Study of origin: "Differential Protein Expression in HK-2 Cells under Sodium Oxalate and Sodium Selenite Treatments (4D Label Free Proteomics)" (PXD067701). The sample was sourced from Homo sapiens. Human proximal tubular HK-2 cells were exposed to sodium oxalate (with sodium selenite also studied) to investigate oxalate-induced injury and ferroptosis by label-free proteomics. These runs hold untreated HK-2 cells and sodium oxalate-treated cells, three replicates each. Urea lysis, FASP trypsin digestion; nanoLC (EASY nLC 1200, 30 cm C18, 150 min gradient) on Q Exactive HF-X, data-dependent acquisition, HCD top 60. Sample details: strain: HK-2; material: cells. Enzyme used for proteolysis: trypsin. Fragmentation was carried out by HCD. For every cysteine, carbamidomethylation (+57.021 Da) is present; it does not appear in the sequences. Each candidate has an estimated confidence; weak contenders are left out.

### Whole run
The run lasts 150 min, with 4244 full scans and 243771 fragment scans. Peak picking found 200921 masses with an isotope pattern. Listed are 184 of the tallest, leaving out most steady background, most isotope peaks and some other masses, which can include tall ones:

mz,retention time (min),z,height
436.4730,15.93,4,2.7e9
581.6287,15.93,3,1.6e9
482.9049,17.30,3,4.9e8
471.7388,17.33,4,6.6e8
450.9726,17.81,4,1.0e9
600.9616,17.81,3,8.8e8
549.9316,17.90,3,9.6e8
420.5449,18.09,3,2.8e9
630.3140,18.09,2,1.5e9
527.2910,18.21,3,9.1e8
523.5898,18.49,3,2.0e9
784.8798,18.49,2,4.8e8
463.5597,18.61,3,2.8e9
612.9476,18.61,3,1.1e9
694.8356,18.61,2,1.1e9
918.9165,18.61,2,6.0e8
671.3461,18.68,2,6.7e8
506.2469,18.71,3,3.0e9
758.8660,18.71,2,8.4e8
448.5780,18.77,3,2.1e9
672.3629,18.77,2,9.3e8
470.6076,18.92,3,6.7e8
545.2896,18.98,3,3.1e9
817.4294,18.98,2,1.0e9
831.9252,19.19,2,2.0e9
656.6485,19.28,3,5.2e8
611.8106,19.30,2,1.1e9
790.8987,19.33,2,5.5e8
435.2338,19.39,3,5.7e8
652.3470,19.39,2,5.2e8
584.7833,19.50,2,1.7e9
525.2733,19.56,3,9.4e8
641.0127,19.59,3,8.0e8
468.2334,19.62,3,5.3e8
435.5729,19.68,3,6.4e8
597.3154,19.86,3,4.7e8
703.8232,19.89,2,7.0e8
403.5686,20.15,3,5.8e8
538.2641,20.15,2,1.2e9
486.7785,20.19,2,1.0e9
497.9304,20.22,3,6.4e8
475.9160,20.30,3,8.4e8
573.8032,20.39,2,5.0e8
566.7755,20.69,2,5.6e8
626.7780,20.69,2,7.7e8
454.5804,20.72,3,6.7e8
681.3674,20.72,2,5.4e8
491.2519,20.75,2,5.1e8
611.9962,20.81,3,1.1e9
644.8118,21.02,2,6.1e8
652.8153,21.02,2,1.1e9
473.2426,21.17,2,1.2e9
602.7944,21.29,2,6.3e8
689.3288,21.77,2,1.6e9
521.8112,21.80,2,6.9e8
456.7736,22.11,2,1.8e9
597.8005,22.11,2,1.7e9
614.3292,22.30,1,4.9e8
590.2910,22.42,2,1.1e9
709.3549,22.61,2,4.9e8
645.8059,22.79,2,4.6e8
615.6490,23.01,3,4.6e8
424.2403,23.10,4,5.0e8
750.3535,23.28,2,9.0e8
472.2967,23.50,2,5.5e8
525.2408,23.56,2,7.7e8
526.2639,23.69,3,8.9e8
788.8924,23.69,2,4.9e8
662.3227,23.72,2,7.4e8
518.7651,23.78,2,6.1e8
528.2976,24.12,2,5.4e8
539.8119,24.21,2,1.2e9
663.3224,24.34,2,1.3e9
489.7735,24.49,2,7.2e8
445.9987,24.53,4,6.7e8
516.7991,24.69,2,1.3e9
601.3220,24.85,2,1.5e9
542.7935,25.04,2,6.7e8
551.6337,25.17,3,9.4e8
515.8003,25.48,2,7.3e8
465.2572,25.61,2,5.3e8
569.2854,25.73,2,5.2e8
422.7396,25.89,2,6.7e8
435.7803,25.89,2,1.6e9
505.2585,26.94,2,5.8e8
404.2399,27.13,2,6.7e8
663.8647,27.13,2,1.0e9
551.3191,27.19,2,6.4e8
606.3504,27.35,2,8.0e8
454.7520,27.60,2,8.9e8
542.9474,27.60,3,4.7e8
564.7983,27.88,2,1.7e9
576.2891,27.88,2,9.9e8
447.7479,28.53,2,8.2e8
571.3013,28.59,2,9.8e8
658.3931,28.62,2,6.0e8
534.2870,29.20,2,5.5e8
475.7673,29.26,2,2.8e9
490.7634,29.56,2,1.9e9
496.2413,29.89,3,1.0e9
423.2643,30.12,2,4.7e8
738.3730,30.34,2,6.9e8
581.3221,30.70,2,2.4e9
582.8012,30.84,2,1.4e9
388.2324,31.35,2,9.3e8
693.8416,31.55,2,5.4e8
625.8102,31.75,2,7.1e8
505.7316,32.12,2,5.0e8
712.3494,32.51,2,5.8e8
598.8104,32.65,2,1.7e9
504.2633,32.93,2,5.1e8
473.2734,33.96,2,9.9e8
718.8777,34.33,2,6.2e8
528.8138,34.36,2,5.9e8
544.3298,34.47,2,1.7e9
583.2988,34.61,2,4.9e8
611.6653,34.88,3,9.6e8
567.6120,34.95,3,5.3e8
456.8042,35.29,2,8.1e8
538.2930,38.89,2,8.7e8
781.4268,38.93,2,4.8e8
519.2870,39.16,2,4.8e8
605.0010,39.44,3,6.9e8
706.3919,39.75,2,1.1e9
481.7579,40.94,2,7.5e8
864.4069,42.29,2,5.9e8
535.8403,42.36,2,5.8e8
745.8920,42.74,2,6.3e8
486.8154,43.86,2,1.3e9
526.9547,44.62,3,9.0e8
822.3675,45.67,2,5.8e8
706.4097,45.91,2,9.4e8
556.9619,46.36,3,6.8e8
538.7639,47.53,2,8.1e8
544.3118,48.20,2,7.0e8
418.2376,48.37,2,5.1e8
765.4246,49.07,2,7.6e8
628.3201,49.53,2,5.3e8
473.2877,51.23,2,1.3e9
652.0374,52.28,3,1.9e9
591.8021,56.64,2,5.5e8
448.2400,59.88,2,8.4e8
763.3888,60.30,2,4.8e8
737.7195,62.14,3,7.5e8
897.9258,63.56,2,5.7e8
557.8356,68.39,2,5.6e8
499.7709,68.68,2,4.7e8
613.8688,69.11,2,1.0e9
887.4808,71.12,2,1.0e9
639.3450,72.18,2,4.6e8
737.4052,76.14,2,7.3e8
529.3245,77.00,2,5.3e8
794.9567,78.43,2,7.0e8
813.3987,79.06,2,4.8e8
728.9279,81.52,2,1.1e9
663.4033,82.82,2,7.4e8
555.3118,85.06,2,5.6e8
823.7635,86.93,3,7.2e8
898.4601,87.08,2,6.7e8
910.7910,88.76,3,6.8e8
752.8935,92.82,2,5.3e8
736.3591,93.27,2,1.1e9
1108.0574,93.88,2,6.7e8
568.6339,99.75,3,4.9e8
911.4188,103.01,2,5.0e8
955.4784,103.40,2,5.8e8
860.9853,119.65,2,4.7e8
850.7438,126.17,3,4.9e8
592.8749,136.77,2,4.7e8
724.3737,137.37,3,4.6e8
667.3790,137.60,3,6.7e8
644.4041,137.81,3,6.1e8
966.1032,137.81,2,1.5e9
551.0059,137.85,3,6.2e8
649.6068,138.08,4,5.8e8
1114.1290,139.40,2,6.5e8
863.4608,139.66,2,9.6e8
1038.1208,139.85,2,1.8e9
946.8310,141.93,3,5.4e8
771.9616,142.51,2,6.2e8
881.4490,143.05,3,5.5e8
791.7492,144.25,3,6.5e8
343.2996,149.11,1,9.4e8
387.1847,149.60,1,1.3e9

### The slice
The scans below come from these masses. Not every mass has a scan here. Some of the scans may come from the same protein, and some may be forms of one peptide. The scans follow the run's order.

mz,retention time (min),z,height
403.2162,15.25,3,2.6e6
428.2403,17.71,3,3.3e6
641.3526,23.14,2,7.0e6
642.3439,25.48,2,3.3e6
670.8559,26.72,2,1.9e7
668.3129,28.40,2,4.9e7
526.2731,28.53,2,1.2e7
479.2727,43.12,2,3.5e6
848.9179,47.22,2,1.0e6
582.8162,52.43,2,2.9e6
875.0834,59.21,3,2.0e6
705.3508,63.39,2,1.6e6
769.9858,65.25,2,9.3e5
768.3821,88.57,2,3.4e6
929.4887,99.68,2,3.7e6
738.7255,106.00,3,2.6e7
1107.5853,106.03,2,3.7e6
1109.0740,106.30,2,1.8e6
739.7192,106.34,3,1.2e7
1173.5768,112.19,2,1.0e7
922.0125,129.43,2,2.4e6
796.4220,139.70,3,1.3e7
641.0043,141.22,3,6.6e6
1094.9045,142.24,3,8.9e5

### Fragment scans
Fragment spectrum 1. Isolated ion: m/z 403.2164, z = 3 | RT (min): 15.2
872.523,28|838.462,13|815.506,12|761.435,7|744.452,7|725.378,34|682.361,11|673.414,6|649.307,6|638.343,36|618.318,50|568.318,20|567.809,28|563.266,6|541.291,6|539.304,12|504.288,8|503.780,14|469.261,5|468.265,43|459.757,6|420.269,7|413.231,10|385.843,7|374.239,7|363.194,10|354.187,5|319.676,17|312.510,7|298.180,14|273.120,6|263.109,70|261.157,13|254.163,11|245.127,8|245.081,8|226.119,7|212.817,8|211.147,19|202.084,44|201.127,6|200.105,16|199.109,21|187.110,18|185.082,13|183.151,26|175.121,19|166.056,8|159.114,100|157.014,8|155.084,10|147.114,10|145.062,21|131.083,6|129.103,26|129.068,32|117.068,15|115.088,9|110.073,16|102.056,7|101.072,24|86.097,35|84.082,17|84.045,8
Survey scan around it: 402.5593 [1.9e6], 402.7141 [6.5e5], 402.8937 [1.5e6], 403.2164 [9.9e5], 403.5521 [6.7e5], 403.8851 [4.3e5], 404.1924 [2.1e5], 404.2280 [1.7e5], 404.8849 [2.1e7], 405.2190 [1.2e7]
Ion assignments: 175.121 y1 +R; 413.231 y3 +TH; 541.291 y4 +Q; 638.343 y5 +P; 319.676 y5++; 725.378 y6 +S; 363.194 y6++; 838.462 y7 +L; 468.265 y8++ +P; 503.780 y9++ +A; 145.062 b2 +SG; 202.084 b3 +G; 273.120 b4 +A; 354.187 y6-H2O++; 117.068 a2; 245.127 a4; 226.119 internal GAP; 298.180 internal PLS; 84.045 immonium Q-NH3; 86.097 immonium L/I; 101.072 immonium Q; 110.073 immonium H
Sequence: SGGAPLSPQTHR - almost certain
From: Long-chain-fatty-acid--CoA ligase 4 (ACSL4, O60488)

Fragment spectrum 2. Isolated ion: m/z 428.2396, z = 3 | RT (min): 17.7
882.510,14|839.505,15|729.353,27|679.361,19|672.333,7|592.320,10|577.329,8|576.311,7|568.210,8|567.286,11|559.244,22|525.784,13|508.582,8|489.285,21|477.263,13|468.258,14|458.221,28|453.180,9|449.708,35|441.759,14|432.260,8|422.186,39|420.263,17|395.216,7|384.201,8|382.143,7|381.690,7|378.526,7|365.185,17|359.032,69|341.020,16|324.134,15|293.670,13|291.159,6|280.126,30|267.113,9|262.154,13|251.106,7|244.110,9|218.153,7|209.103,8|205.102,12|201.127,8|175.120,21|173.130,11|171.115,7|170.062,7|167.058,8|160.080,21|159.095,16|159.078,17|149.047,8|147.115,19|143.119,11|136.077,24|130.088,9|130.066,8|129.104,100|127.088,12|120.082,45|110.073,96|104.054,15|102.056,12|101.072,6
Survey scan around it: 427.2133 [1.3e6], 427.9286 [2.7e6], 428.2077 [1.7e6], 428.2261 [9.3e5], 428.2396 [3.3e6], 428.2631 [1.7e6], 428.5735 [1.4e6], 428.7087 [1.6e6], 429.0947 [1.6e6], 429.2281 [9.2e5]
Ion assignments: 175.120 y1 +R; 262.154 y2 +S; 432.260 y4 +GL; 489.285 y5 +G; 293.670 y6++ +P; 477.263 y10++; 577.329 y12++ +SI; 468.258 b4-H2O; 679.361 b7-H2O; 102.056 a1
Sequence: ESIRPGGPGGLSR - highly likely
From: ATP-dependent RNA helicase DHX30 (DHX30, Q7L2E3)

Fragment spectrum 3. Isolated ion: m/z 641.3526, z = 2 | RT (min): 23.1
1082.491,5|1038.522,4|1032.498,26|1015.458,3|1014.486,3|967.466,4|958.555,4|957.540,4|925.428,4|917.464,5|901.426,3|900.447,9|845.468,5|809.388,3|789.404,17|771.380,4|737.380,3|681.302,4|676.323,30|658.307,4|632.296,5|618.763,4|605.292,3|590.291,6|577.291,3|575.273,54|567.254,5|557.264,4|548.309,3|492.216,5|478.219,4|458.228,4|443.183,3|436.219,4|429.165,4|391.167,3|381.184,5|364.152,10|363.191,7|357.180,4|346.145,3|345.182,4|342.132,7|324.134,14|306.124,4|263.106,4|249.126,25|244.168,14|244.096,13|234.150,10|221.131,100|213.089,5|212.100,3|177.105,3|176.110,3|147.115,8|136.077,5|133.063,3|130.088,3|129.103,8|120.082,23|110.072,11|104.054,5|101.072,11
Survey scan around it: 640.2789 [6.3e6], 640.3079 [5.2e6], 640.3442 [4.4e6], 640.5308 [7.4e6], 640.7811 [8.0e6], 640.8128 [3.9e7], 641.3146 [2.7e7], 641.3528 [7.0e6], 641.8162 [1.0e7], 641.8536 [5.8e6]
Ion assignments: 147.115 y1 +K; 244.168 y2 +P; 845.468 y9; 958.555 y10 +L; 548.309 y11++ +H; 324.134 b3 +DAH; 925.428 b10; 1038.522 b11 +L; 129.103 y1-H2O; 130.088 y1-NH3; 306.124 b3-H2O; 110.072 immonium H
Sequence: DAHLGSSSVALPK - more likely than not
From: Torsin-1A-interacting protein 2 (TOR1AIP2, Q8NFQ8), if the peptide is right

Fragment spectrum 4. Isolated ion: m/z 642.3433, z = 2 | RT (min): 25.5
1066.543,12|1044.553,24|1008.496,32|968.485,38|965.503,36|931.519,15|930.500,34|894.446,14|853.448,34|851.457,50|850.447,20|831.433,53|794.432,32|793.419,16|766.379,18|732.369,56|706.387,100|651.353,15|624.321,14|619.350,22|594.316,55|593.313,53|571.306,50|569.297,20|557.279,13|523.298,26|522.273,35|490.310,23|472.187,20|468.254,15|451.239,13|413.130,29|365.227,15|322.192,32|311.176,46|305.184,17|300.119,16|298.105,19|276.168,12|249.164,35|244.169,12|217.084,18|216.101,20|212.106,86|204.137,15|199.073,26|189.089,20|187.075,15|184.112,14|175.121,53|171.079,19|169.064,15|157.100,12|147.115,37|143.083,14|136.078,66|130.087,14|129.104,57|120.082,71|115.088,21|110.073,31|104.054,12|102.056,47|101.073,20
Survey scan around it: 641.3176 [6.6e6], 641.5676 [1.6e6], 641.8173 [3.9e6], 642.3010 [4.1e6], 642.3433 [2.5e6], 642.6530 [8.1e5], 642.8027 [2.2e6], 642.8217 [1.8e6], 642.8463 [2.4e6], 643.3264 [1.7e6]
Ion assignments: 147.115 y1 +K; 204.137 y2 +G; 305.184 y3 +T; 468.254 y4 +Y; 569.297 y5 +T; 732.369 y6 +Y; 831.433 y7 +V; 930.500 y8 +V; 1044.553 y9 +N; 571.306 y10++ +P; 143.083 b2 +AA; 129.104 y1-H2O; 130.087 y1-NH3; 115.088 a2; 311.176 internal PNV; 136.078 immonium Y
Sequence: AAPNVVYTYTGK - almost certain
From: Cleavage and polyadenylation specificity factor subunit 6 (CPSF6, Q16630)

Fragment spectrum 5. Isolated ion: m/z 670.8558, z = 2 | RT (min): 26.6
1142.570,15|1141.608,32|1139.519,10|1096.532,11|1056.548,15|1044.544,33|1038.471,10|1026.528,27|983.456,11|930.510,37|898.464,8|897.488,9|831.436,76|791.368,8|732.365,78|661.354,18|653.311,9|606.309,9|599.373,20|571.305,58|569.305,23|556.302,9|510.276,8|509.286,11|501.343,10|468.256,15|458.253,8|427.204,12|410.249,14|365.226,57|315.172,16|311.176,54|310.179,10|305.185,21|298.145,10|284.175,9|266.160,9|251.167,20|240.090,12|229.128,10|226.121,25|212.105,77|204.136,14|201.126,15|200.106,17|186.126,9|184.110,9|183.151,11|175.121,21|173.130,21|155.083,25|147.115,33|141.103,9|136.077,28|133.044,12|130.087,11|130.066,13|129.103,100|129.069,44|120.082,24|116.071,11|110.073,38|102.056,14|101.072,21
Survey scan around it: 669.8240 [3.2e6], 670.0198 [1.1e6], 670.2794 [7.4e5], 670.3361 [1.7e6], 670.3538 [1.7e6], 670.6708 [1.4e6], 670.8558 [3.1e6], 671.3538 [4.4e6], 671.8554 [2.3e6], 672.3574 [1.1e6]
Compared with scan 4, the neutral mass is about 57.03 Da heavier. The peaks in common include scan 4's y3, y4, y5, y6, y7, y8, y9 and y10++. Shifted by that mass: that scan's b2 to 200.106 (b3 here).
Ion assignments: 147.115 y1 +K; 204.136 y2 +G; 305.185 y3 +T; 468.256 y4 +Y; 569.305 y5 +T; 732.365 y6 +Y; 831.436 y7 +V; 930.510 y8 +V; 1044.544 y9 +N; 1141.608 y10 +P; 571.305 y10++; 129.069 b2 +GA; 200.106 b3 +A; 510.276 b6 +PNV; 129.103 y1-H2O; 130.087 y1-NH3; 186.126 y2-H2O; 1026.528 y9-H2O; 101.072 a2; 311.176 internal PNV; 136.077 immonium Y
Sequence: GAAPNVVYTYTGK - almost certain
From: Cleavage and polyadenylation specificity factor subunit 6 (CPSF6, Q16630)

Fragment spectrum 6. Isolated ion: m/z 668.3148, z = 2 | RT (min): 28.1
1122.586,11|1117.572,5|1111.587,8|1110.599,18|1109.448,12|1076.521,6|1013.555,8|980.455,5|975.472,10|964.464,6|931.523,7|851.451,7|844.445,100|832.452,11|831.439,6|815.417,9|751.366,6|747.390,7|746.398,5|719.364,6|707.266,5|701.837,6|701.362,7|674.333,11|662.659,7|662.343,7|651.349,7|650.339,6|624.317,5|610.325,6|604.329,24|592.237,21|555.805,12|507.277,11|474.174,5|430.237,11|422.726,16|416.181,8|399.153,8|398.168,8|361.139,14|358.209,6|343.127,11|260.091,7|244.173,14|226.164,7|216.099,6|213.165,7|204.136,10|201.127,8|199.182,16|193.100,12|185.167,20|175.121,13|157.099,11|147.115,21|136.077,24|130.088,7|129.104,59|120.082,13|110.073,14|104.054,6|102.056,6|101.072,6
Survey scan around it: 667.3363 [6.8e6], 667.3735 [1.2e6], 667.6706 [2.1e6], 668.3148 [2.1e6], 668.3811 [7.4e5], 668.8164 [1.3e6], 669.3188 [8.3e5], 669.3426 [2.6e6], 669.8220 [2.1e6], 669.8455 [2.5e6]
Ion assignments: 175.121 y1 +R; 747.390 y6; 844.445 y7 +P; 422.726 y7++; 1076.521 y9 +TM; 260.091 b3 +SGD; 361.139 b4 +T; 343.127 b4-H2O; 474.174 b5-H2O; 102.056 immonium E; 104.054 immonium M
Sequence: SGDTMPCEALVR - highly likely
From: Zinc phosphodiesterase ELAC protein 2 (ELAC2, Q9BQ52)

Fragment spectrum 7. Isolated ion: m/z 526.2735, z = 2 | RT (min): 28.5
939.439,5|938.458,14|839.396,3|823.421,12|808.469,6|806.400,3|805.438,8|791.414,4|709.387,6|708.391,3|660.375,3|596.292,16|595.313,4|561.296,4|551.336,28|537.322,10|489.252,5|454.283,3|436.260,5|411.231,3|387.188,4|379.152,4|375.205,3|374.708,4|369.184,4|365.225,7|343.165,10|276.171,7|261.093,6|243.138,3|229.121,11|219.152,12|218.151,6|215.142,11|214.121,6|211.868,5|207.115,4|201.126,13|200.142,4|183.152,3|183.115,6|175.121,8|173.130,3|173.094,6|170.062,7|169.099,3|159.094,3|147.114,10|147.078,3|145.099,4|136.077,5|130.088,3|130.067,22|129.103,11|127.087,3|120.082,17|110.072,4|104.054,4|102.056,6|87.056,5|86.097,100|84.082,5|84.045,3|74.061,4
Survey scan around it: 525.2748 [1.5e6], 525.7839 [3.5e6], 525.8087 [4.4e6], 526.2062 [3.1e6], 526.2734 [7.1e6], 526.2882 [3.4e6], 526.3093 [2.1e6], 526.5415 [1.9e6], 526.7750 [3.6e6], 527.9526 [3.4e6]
Ion assignments: 147.114 y1 +K; 218.151 y2 +A; 365.225 y3 +F; 436.260 y4 +A; 596.292 y5 +C; 709.387 y6 +I; 823.421 y7 +N; 938.458 y8 +D; 229.121 b2 +ID; 343.165 b3 +N; 129.103 y1-H2O; 130.088 y1-NH3; 200.142 y2-H2O; 806.400 y7-NH3; 201.126 a2; 84.082 immonium K-NH3; 86.097 immonium L/I; 87.056 immonium N; 120.082 immonium F
Sequence: IDNICAFAK - almost certain
From: Long-chain-fatty-acid--CoA ligase 4 (ACSL4, O60488)

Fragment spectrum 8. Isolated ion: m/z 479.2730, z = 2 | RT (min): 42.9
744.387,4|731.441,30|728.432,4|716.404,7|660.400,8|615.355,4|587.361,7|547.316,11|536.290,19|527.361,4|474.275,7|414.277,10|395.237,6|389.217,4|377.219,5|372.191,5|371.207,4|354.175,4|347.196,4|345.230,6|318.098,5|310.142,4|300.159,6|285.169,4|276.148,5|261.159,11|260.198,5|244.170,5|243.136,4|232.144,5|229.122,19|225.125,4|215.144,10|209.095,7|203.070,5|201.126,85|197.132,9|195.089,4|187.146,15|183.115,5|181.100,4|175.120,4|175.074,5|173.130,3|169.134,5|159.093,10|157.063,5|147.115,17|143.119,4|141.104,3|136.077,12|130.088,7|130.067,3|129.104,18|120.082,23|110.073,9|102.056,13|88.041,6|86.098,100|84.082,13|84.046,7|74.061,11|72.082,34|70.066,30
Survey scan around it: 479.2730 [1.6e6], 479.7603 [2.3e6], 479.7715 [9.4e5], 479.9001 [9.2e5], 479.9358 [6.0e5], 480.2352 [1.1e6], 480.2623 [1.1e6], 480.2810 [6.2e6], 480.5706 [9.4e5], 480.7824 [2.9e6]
Ion assignments: 147.115 y1 +K; 414.277 y4 +PLG; 527.361 y5 +L; 203.070 b2 +SD; 318.098 b3 +D; 129.104 y1-H2O; 130.088 y1-NH3; 175.074 a2; 70.066 immonium P; 84.082 immonium K-NH3; 86.098 immonium L/I; 88.041 immonium D
Sequence: SDDILPLGK - more likely than not
From: ATP-dependent RNA helicase DHX30 (DHX30, Q7L2E3), if the peptide is right

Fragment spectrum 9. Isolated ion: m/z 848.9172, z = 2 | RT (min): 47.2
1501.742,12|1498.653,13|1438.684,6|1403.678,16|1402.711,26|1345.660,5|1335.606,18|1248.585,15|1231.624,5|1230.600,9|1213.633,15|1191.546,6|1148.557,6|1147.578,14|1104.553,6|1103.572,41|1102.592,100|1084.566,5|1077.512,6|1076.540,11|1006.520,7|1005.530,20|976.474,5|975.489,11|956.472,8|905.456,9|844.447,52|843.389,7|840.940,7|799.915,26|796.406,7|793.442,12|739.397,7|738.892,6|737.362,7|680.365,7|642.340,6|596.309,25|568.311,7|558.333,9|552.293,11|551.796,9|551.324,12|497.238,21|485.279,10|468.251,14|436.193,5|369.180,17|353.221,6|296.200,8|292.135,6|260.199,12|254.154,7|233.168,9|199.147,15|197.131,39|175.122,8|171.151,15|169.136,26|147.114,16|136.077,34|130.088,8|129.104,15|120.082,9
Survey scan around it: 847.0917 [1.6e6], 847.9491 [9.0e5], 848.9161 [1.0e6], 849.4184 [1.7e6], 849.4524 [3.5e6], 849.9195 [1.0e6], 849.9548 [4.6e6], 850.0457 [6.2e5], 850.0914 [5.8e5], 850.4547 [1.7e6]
Compared with scan 6, this peptide measures about 361.20 Da heavier. Recurring here: that scan's y1, y7 and y9.
Ion assignments: 175.122 y1 +R; 844.447 y7; 975.489 y8 +M; 1076.540 y9 +T; 1248.585 y11 +GD; 1335.606 y12 +S; 199.147 b2 +VV; 171.151 a2; 136.077 immonium Y
Sequence: VVYSGDTMPCEALVR - almost certain
From: Zinc phosphodiesterase ELAC protein 2 (ELAC2, Q9BQ52)
Likely interfering peptide: VPVGDQPPDIEYQIK, charge 2, m/z 849.45; its peaks: 147.114 y1; 197.131 b2; 260.199 y2; 296.200 b3; 353.221 b4; 468.251 b5; 551.324 y4; 596.309 b6; 1102.592 y9; 1147.578 b11; 1402.711 y12

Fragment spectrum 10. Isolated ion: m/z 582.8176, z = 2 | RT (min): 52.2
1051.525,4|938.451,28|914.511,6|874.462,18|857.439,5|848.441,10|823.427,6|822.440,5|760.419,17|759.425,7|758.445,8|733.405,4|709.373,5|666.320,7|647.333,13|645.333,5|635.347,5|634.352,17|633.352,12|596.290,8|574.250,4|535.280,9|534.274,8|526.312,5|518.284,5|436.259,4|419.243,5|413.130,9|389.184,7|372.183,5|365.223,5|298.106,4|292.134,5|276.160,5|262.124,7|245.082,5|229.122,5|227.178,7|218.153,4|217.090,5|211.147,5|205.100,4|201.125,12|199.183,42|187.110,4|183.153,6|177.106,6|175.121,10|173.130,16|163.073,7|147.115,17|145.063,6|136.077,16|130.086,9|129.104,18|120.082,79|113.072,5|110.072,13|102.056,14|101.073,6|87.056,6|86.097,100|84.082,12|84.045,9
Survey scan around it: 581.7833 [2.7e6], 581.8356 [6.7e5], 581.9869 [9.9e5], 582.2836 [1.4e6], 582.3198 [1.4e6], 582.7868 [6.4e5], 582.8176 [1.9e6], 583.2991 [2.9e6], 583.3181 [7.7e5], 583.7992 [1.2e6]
Compared with scan 7, the neutral mass is about 113.09 Da heavier. The peaks in common include that scan's y1, y2, y3, y4, y5, y6, y7 and y8.
Ion assignments: 147.115 y1 +K; 218.153 y2 +A; 365.223 y3 +F; 436.259 y4 +A; 596.290 y5 +C; 709.373 y6 +I; 823.427 y7 +N; 938.451 y8 +D; 1051.525 y9 +I; 227.178 b2 +LI; 129.104 y1-H2O; 130.086 y1-NH3; 201.125 y2-NH3; 199.183 a2; 229.122 internal ID; 84.082 immonium K-NH3; 86.097 immonium L/I; 87.056 immonium N; 120.082 immonium F
Sequence: LIDNICAFAK - almost certain
From: Long-chain-fatty-acid--CoA ligase 4 (ACSL4, O60488)

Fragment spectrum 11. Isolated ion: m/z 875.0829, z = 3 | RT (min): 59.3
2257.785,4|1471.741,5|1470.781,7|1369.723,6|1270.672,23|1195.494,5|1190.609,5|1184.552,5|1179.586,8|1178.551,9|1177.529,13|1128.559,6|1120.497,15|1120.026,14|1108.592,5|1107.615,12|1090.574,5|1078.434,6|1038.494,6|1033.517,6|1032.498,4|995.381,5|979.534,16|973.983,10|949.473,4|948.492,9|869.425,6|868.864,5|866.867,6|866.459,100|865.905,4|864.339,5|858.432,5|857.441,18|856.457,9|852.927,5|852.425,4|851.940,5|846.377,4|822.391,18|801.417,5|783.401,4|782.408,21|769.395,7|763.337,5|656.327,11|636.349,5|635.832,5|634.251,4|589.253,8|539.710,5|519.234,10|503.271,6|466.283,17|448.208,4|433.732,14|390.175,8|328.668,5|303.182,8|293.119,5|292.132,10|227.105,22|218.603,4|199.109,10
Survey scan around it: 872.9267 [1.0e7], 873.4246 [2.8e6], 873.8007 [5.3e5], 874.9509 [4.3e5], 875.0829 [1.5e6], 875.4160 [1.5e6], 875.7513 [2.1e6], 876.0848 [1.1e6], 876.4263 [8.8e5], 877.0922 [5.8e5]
Ion assignments: 303.182 y2 +QR; 656.327 y5 +HSE; 328.668 y5++; 769.395 y6 +I; 866.459 y7 +P; 433.732 y7++; 979.534 y8 +I; 1107.615 y9 +Q; 1270.672 y10 +Y; 635.832 y10++; 1369.723 y11 +V; 1470.781 y12 +T; 801.417 y13++ +M; 851.940 y14++ +T; 973.983 y16++ +DE; 1038.494 y17++ +E; 1120.026 y18++ +Y; 1184.552 y19++ +E; 822.391 y20+++ +P; 1090.574 y9-NH3
Sequence: SAPEYEDETMTVYQIPIHSEQR - almost certain
From: Zinc phosphodiesterase ELAC protein 2 (ELAC2, Q9BQ52)

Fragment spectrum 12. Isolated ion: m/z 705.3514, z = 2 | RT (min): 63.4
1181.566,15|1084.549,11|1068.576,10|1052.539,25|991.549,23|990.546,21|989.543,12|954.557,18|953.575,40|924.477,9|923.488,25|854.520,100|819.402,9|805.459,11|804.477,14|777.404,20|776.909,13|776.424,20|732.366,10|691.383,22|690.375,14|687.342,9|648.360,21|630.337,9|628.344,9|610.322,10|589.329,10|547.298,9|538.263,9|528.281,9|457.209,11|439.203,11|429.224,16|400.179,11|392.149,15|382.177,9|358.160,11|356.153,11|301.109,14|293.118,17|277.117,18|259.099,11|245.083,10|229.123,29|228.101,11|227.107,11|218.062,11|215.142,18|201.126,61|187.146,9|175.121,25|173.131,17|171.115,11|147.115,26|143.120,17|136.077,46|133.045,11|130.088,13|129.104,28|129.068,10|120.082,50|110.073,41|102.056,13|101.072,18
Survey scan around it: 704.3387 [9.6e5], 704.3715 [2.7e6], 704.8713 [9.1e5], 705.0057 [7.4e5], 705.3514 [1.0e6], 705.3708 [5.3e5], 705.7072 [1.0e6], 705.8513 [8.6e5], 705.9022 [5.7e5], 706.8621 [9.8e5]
Ion assignments: 175.121 y1 +R; 547.298 y4 +CLV; 648.360 y5 +T; 776.424 y6 +Q; 923.488 y7 +F; 1052.539 y8 +E; 1181.566 y9 +E; 229.123 b2 +DL; 358.160 b3 +E; 630.337 y5-H2O; 201.126 a2; 101.072 immonium Q; 102.056 immonium E; 120.082 immonium F; 133.045 immonium C(cam)
Sequence: DLEEFQTCLVR - almost certain
From: Zinc phosphodiesterase ELAC protein 2 (ELAC2, Q9BQ52)

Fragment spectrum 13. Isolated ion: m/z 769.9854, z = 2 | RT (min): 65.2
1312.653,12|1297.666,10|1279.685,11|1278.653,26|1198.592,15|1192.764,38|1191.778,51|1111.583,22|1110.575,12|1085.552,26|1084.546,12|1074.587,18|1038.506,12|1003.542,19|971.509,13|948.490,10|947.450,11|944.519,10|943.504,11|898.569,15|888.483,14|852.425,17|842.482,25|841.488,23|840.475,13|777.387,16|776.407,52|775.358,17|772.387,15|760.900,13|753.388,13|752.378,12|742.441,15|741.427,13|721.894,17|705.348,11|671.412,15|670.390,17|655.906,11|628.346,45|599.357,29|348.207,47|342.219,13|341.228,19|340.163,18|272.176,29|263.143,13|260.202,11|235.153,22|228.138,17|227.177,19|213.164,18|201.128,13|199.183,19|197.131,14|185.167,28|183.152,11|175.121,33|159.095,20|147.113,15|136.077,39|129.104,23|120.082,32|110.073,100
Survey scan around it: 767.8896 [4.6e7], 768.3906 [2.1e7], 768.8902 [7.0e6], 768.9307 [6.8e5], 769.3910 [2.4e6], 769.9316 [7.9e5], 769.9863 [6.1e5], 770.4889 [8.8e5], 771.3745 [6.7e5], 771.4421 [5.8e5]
Ion assignments: 147.113 y1 +K; 260.202 y2 +L; 599.357 y5 +PNQ; 670.390 y6 +A; 1191.778 y11; 348.207 b3 +PLH; 671.412 b6 +PLL; 129.104 y1-H2O; 183.152 a2; 110.073 immonium H
Sequence: PLHPLLVVAPNQLK - about even
From: Zinc phosphodiesterase ELAC protein 2 (ELAC2, Q9BQ52), if the peptide is right

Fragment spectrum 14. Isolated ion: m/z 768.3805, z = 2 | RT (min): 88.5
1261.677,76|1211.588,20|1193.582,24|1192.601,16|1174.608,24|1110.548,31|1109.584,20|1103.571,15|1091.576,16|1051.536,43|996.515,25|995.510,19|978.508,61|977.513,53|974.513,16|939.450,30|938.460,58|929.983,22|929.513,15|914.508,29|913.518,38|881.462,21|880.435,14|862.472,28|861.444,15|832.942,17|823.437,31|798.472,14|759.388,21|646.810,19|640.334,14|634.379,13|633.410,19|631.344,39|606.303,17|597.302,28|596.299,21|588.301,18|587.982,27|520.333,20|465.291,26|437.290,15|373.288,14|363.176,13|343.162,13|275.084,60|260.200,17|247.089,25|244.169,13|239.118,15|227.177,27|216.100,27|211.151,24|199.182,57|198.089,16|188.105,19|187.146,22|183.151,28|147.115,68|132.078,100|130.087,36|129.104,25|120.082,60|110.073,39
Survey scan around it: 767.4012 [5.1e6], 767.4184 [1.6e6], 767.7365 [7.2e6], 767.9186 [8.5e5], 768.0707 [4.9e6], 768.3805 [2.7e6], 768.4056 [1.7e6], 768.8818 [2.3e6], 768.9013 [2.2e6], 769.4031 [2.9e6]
Relative to scan 10, this peptide measures about 371.13 Da heavier. The peaks in common include scan 10's y1, y5, y8 and y9.
Ion assignments: 147.115 y1 +K; 596.299 y5; 938.460 y8 +DNI; 1051.536 y9 +I; 1261.677 y11 +PL; 631.344 y11++; 275.084 b2 +NC; 129.104 y1-H2O; 130.087 y1-NH3; 247.089 a2; 120.082 immonium F
Sequence: NCPLIDNICAFAK - highly likely
From: Long-chain-fatty-acid--CoA ligase 4 (ACSL4, O60488)

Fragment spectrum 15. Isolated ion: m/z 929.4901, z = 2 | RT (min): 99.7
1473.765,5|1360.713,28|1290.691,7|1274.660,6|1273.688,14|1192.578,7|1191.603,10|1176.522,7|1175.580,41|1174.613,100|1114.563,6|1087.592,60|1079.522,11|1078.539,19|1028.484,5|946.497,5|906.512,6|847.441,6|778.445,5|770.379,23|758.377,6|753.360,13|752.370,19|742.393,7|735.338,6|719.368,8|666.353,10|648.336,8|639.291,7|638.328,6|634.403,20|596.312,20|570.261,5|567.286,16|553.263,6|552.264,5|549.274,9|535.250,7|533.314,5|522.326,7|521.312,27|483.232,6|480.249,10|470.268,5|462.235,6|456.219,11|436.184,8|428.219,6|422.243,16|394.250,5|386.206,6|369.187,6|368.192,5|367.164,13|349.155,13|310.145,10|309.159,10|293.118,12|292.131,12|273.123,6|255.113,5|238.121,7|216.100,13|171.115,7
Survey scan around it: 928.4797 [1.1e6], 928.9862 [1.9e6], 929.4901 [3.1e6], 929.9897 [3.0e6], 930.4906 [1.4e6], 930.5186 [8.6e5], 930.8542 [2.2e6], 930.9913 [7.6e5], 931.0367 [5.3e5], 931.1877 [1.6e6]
Ion assignments: 533.314 y4; 719.368 y6 +GE; 847.441 y7 +Q; 946.497 y8 +V; 1174.613 y10 +PM; 1273.688 y11 +V; 1360.713 y12 +S; 1473.765 y13 +L; 367.164 b4-H2O; 480.249 b5-H2O; 567.286 b6-H2O; 666.353 b7-H2O
Sequence: EGPTLSVPMVQGECLLK - almost certain
From: Zinc phosphodiesterase ELAC protein 2 (ELAC2, Q9BQ52)

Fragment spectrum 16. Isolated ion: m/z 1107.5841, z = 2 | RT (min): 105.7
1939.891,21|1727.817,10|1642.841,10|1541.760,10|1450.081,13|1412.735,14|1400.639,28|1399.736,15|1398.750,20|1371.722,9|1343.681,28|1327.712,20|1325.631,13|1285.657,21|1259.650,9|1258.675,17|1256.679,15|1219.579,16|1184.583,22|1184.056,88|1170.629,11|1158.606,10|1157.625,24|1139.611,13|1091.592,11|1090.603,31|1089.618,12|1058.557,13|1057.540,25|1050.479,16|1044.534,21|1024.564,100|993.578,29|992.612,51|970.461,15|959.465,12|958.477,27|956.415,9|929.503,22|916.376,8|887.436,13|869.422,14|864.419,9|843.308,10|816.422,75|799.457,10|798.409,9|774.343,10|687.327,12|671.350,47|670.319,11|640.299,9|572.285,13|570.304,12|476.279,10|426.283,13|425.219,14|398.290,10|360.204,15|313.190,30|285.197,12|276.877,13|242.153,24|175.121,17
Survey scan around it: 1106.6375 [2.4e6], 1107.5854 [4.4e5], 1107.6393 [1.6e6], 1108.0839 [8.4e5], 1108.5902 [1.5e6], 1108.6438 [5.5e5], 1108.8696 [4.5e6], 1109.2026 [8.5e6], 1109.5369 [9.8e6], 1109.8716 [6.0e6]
Ion assignments: 476.279 y4; 816.422 y8; 929.503 y9 +I; 1044.534 y10 +D; 1157.625 y11 +I; 1256.679 y12 +V; 1327.712 y13 +A; 1642.841 y16 +DSL; 425.219 b4; 572.285 b5 +F; 687.327 b6 +D; 774.343 b7 +S; 887.436 b8 +L; 958.477 b9 +A; 1057.540 b10 +V; 1170.629 b11 +I; 1285.657 b12 +D; 1398.750 b13 +I; 798.409 y8-H2O; 1139.611 y11-H2O; 570.304 y11-H2O++; 869.422 b8-H2O
Sequence: SVTHFDSLAVIDIPGADTLDK - almost certain
From: Long-chain-fatty-acid--CoA ligase 4 (ACSL4, O60488)

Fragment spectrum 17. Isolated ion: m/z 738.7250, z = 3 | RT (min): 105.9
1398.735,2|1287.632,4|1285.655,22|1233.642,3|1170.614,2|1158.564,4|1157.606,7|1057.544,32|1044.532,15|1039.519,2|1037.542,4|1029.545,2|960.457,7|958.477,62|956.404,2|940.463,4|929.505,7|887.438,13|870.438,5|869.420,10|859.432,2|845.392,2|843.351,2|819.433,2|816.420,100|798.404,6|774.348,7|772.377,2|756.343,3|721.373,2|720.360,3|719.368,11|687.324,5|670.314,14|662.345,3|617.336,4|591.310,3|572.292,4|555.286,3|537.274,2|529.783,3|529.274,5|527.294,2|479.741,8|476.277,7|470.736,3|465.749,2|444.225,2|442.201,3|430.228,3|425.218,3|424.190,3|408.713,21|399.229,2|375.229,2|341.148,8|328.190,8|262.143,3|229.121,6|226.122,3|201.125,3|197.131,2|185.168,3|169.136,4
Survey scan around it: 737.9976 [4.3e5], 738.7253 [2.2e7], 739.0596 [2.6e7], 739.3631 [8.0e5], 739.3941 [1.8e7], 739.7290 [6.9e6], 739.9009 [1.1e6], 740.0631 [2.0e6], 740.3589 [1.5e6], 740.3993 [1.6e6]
The same neutral mass as scan 16, at another charge and at about the same time. Shared peaks include that scan's b11, b12, b13, y4, y8, y9, y10 and y11.
Ion assignments: 262.143 y2 +DK; 375.229 y3 +L; 476.277 y4 +T; 591.310 y5 +D; 662.345 y6 +A; 719.368 y7 +G; 816.420 y8 +P; 408.713 y8++; 929.505 y9 +I; 1044.532 y10 +D; 1157.606 y11 +I; 425.218 b4; 572.292 b5 +F; 687.324 b6 +D; 774.348 b7 +S; 887.438 b8 +L; 444.225 b8++; 958.477 b9 +A; 479.741 b9++; 1057.544 b10 +V; 529.274 b10++; 1170.614 b11 +I; 1285.655 b12 +D; 1398.735 b13 +I; 798.404 y8-H2O; 756.343 b7-H2O; 869.420 b8-H2O; 940.463 b9-H2O; 470.736 b9-H2O++; 1029.545 a10; 201.125 internal VT; 226.122 internal PGA; 229.121 internal ID; 328.190 internal VID; 341.148 internal PGAD; 399.229 internal AVID; 442.201 internal PGADT; 555.286 internal PGADTL
Sequence: SVTHFDSLAVIDIPGADTLDK - almost certain
From: Long-chain-fatty-acid--CoA ligase 4 (ACSL4, O60488)

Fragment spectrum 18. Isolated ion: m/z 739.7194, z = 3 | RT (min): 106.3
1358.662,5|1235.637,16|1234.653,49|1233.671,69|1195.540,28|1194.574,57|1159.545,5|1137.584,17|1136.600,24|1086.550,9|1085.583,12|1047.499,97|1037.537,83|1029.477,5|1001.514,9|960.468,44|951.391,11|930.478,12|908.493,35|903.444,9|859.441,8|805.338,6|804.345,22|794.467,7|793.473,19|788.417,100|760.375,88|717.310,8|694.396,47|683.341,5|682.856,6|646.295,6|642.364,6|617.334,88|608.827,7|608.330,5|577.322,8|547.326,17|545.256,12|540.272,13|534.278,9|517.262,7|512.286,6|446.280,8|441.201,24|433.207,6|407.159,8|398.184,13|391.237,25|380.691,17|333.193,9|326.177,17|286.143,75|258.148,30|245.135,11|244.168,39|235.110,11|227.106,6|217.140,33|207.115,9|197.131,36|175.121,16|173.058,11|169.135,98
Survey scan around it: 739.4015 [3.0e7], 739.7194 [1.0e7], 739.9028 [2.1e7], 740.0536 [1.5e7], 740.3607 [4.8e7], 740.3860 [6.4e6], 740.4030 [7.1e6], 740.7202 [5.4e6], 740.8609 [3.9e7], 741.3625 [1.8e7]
Ion assignments: 175.121 y1 +R; 534.278 y4 +IMD; 760.375 y6 +PE; 380.691 y6++; 859.441 y7 +V; 930.478 y8 +A; 1001.514 y9 +A; 173.058 b2 +GD; 646.295 b6; 1085.583 b10
Sequence: GDCTVLKPTLMAAVPEIMDR - highly likely
From: Long-chain-fatty-acid--CoA ligase 4 (ACSL4, O60488)

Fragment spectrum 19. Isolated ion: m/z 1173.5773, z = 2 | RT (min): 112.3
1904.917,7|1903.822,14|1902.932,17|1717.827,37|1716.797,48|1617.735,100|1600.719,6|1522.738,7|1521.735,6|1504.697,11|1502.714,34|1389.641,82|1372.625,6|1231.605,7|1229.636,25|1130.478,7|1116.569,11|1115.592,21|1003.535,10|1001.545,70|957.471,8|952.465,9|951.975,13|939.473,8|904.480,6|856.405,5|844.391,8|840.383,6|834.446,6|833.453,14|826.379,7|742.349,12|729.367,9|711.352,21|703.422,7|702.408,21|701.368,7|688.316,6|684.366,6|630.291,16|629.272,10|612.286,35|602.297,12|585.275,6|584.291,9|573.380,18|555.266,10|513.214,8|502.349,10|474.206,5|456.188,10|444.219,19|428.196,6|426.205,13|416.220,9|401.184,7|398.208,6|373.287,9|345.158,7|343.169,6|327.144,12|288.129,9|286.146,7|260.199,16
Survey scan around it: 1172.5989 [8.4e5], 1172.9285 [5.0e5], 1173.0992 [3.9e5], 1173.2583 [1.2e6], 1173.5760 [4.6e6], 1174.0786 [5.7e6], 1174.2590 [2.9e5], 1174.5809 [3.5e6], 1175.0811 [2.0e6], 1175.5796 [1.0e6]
Ion assignments: 260.199 y2 +LK; 373.287 y3 +I; 702.408 y6 +EAE; 833.453 y7 +M; 904.480 y8 +A; 1001.545 y9 +P; 1115.592 y10 +N; 1229.636 y11 +N; 1389.641 y12 +C; 1502.714 y13 +I; 1617.735 y14 +D; 1716.797 y15 +V; 1902.932 y16 +W; 951.975 y16++; 286.146 b3 +GVE; 343.169 b4 +G; 444.219 b5 +T; 630.291 b6 +W; 729.367 b7 +V; 844.391 b8 +D; 957.471 b9 +I; 1372.625 y12-NH3; 1600.719 y14-NH3; 426.205 b5-H2O; 612.286 b6-H2O; 711.352 b7-H2O; 826.379 b8-H2O; 939.473 b9-H2O; 416.220 a5; 602.297 a6; 701.368 a7; 345.158 internal GTW; 401.184 internal WVD; 474.206 internal EGTW
Sequence: GVEGTWVDICNNPAMEAEILK - almost certain
From: Long-chain-fatty-acid--CoA ligase 4 (ACSL4, O60488)

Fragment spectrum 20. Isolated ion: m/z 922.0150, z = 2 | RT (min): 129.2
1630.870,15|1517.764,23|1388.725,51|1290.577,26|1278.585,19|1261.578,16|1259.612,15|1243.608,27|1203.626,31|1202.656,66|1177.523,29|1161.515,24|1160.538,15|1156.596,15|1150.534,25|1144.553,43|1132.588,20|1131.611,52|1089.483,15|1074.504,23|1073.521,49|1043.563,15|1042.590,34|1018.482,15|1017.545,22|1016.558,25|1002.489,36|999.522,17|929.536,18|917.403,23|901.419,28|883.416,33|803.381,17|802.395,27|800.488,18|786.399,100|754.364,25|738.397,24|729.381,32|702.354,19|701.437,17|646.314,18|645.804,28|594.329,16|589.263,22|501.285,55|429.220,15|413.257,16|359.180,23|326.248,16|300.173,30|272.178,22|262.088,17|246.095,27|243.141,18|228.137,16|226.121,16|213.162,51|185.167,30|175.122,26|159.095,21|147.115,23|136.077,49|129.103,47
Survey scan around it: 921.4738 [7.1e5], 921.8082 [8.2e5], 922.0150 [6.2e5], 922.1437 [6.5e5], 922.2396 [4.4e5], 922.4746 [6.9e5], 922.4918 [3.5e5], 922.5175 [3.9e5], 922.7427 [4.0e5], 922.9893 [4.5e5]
Ion assignments: 175.122 y1 +R; 701.437 y6; 800.488 y7 +V; 929.536 y8 +E; 1016.558 y9 +S; 1131.611 y10 +D; 1202.656 y11 +A; 1388.725 y12 +W; 1517.764 y13 +E; 1630.870 y14 +L; 213.162 b2 +LV; 326.248 b3 +L; 1243.608 b11; 185.167 a2; 429.220 internal LEW; 159.095 immonium W
Sequence: LVLEWADSEVTLQALR - almost certain
From: Probable RNA-binding protein 19 (RBM19, Q9Y4C8)

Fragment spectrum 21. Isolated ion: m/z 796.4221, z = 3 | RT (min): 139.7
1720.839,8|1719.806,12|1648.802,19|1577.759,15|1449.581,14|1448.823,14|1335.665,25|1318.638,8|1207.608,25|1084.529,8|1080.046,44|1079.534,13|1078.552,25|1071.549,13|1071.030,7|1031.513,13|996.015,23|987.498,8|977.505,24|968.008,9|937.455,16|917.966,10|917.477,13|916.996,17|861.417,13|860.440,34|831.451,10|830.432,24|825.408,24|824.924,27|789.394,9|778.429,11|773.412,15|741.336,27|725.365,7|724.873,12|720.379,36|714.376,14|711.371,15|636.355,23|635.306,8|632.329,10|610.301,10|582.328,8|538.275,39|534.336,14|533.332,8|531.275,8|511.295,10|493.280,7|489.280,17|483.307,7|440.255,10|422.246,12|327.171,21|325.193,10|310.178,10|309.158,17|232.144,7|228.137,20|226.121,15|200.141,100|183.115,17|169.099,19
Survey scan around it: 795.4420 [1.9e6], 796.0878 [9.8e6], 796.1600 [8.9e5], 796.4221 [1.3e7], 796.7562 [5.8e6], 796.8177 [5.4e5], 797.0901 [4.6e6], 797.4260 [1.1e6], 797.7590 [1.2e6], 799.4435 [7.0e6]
Ion assignments: 232.144 y2 +GR; 489.280 y5 +GSL; 636.355 y6 +F; 773.412 y7 +H; 830.432 y8 +G; 977.505 y9 +F; 1078.552 y10 +T; 1207.608 y11 +E; 1335.665 y12 +Q; 724.873 y13++ +L; 1577.759 y14 +Q[+0.9840]; 789.394 y14++; 1648.802 y15 +A; 824.924 y15++; 860.440 y16++ +A; 996.015 y19++ +GTL; 1031.513 y20++ +A; 1080.046 y21++ +P; 720.379 y21+++; 228.137 b2 +NL; 325.193 b3 +P; 531.275 y10-NH3++; 1318.638 y12-NH3; 987.498 y19-NH3++; 1071.030 y21-H2O++; 1071.549 y21-NH3++; 200.141 a2; 169.099 internal PA; 226.121 internal PAG; 327.171 internal PAGT; 440.255 internal PAGTL; 511.295 internal PAGTLA
Sequence: NLPAGTLAAQ[+0.9840]LQETFGHFGSLGR as its M+1 isotope - highly likely
From: Probable RNA-binding protein 19 (RBM19, Q9Y4C8)

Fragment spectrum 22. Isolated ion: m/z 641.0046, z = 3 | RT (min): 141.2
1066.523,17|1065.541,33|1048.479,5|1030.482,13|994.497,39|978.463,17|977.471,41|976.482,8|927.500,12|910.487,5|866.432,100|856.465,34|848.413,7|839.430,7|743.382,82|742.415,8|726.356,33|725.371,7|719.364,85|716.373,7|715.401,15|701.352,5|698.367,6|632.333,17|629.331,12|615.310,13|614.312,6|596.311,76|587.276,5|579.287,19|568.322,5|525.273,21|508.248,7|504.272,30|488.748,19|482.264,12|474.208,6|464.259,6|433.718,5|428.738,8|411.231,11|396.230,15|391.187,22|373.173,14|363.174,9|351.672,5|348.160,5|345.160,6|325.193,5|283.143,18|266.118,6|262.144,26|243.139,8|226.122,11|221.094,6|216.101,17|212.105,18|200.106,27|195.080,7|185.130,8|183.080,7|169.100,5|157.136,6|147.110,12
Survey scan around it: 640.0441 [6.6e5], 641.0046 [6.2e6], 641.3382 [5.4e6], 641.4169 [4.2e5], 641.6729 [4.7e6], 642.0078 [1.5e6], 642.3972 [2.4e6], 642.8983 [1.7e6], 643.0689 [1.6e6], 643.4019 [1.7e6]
Ion assignments: 262.144 y2 +DK; 391.187 y3 +E; 504.272 y4 +L; 632.333 y5 +Q; 719.364 y6 +S; 866.432 y7 +F; 433.718 y7++; 994.497 y8 +Q; 1065.541 y9 +A; 212.105 b2 +NP; 283.143 b3 +A; 396.230 b4 +L; 525.273 b5 +E; 596.311 b6 +A; 743.382 b7 +F; 856.465 b8 +L; 927.500 b9 +A; 373.173 y3-H2O; 614.312 y5-H2O; 615.310 y5-NH3; 701.352 y6-H2O; 351.672 y6-NH3++; 848.413 y7-H2O; 976.482 y8-H2O; 977.471 y8-NH3; 488.748 y8-H2O++; 195.080 b2-NH3; 266.118 b3-NH3; 508.248 b5-NH3; 579.287 b6-NH3; 725.371 b7-H2O; 726.356 b7-NH3; 839.430 b8-NH3; 910.487 b9-NH3; 157.136 internal AL-CO; 169.100 internal PA; 185.130 internal AL; 200.106 internal AQ; 216.101 internal SQ; 348.160 internal EAF; 411.231 internal PALE; 482.264 internal PALEA
Sequence: NPALEAFLAQFSQLEDK - almost certain
From: Torsin-1A-interacting protein 2 (TOR1AIP2, Q8NFQ8)

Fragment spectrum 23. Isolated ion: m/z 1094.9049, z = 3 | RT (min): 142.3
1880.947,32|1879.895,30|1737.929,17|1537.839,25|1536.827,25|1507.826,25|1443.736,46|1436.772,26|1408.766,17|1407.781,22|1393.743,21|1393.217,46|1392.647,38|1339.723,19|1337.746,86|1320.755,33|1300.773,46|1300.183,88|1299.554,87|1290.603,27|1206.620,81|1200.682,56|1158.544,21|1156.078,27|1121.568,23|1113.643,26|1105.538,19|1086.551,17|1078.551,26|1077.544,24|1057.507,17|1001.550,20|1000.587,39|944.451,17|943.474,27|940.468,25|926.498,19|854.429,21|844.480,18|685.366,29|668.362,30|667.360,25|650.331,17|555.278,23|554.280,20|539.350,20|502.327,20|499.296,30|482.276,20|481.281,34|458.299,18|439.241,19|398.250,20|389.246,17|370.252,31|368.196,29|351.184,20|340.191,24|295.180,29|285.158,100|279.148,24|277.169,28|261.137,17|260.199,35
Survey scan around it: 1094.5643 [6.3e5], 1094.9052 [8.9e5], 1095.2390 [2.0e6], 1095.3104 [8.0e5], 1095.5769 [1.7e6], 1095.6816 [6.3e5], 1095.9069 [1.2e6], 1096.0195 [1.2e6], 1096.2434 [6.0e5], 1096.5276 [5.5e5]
Ion assignments: 260.199 y2 +IK; 389.246 y3 +E; 502.327 y4 +L; 844.480 y7 +NDI; 1000.587 y9 +GV; 1113.643 y10 +L; 1200.682 y11 +S; 1337.746 y12 +H; 1507.826 y14 +AV; 1737.929 y16 +TE; 1156.078 y21++; 1206.620 y22++ +T; 285.158 b3 +IGN; 499.296 b5 +LT; 685.366 b6 +W; 481.281 b5-H2O; 667.360 b6-H2O; 854.429 b7-NH3
Sequence: IGNLTWWTTDEDLTEAVHSLGVNDILEIK - almost certain
From: Cleavage and polyadenylation specificity factor subunit 6 (CPSF6, Q16630)

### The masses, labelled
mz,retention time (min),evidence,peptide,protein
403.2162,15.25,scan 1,SGGAPLSPQTHR,ACSL4
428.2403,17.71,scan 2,ESIRPGGPGGLSR,DHX30
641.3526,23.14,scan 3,DAHLGSSSVALPK (uncertain),"TOR1AIP2, if the peptide is right"
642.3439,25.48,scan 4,AAPNVVYTYTGK,CPSF6
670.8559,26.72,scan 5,GAAPNVVYTYTGK,CPSF6
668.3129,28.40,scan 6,SGDTMPCEALVR,ELAC2
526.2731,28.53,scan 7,IDNICAFAK,ACSL4
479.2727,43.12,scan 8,SDDILPLGK (uncertain),"DHX30, if the peptide is right"
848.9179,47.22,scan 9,VVYSGDTMPCEALVR,ELAC2
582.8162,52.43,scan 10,LIDNICAFAK,ACSL4
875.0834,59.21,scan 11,SAPEYEDETMTVYQIPIHSEQR,ELAC2
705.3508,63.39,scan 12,DLEEFQTCLVR,ELAC2
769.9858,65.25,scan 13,PLHPLLVVAPNQLK (uncertain),"ELAC2, if the peptide is right"
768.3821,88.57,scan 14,NCPLIDNICAFAK,ACSL4
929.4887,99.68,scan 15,EGPTLSVPMVQGECLLK,ELAC2
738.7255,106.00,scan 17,SVTHFDSLAVIDIPGADTLDK,ACSL4
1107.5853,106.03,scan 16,SVTHFDSLAVIDIPGADTLDK,ACSL4
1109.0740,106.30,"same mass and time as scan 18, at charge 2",GDCTVLKPTLMAAVPEIMDR,ACSL4
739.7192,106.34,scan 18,GDCTVLKPTLMAAVPEIMDR,ACSL4
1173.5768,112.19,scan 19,GVEGTWVDICNNPAMEAEILK,ACSL4
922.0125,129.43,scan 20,LVLEWADSEVTLQALR,RBM19
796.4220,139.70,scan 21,NLPAGTLAAQ[+0.9840]LQETFGHFGSLGR as its M+1 isotope,RBM19
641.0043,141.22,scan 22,NPALEAFLAQFSQLEDK,TOR1AIP2
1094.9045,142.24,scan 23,IGNLTWWTTDEDLTEAVHSLGVNDILEIK,CPSF6

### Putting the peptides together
- Scans 1, 7, 10, 14, 16, 17, 18 and 19: 7 peptides of Long-chain-fatty-acid--CoA ligase 4 (ACSL4, O60488). These scans cover residues 61-81, 361-380, 441-452, 594-606 and 631-651 of its 711 residues.
- Scans 4, 5 and 23: 3 peptides of Cleavage and polyadenylation specificity factor subunit 6 (CPSF6, Q16630). These scans cover residues 67-79 and 85-113 of its 551 residues.
- Scans 6, 9, 11, 12 and 15: 5 peptides of Zinc phosphodiesterase ELAC protein 2 (ELAC2, Q9BQ52). These scans cover residues 169-190, 408-424, 633-643 and 661-675 of its 826 residues. Scan 13 may belong here too.
- Scans 20 and 21: 2 peptides of Probable RNA-binding protein 19 (RBM19, Q9Y4C8). These scans cover residues 593-615 and 905-920 of its 960 residues.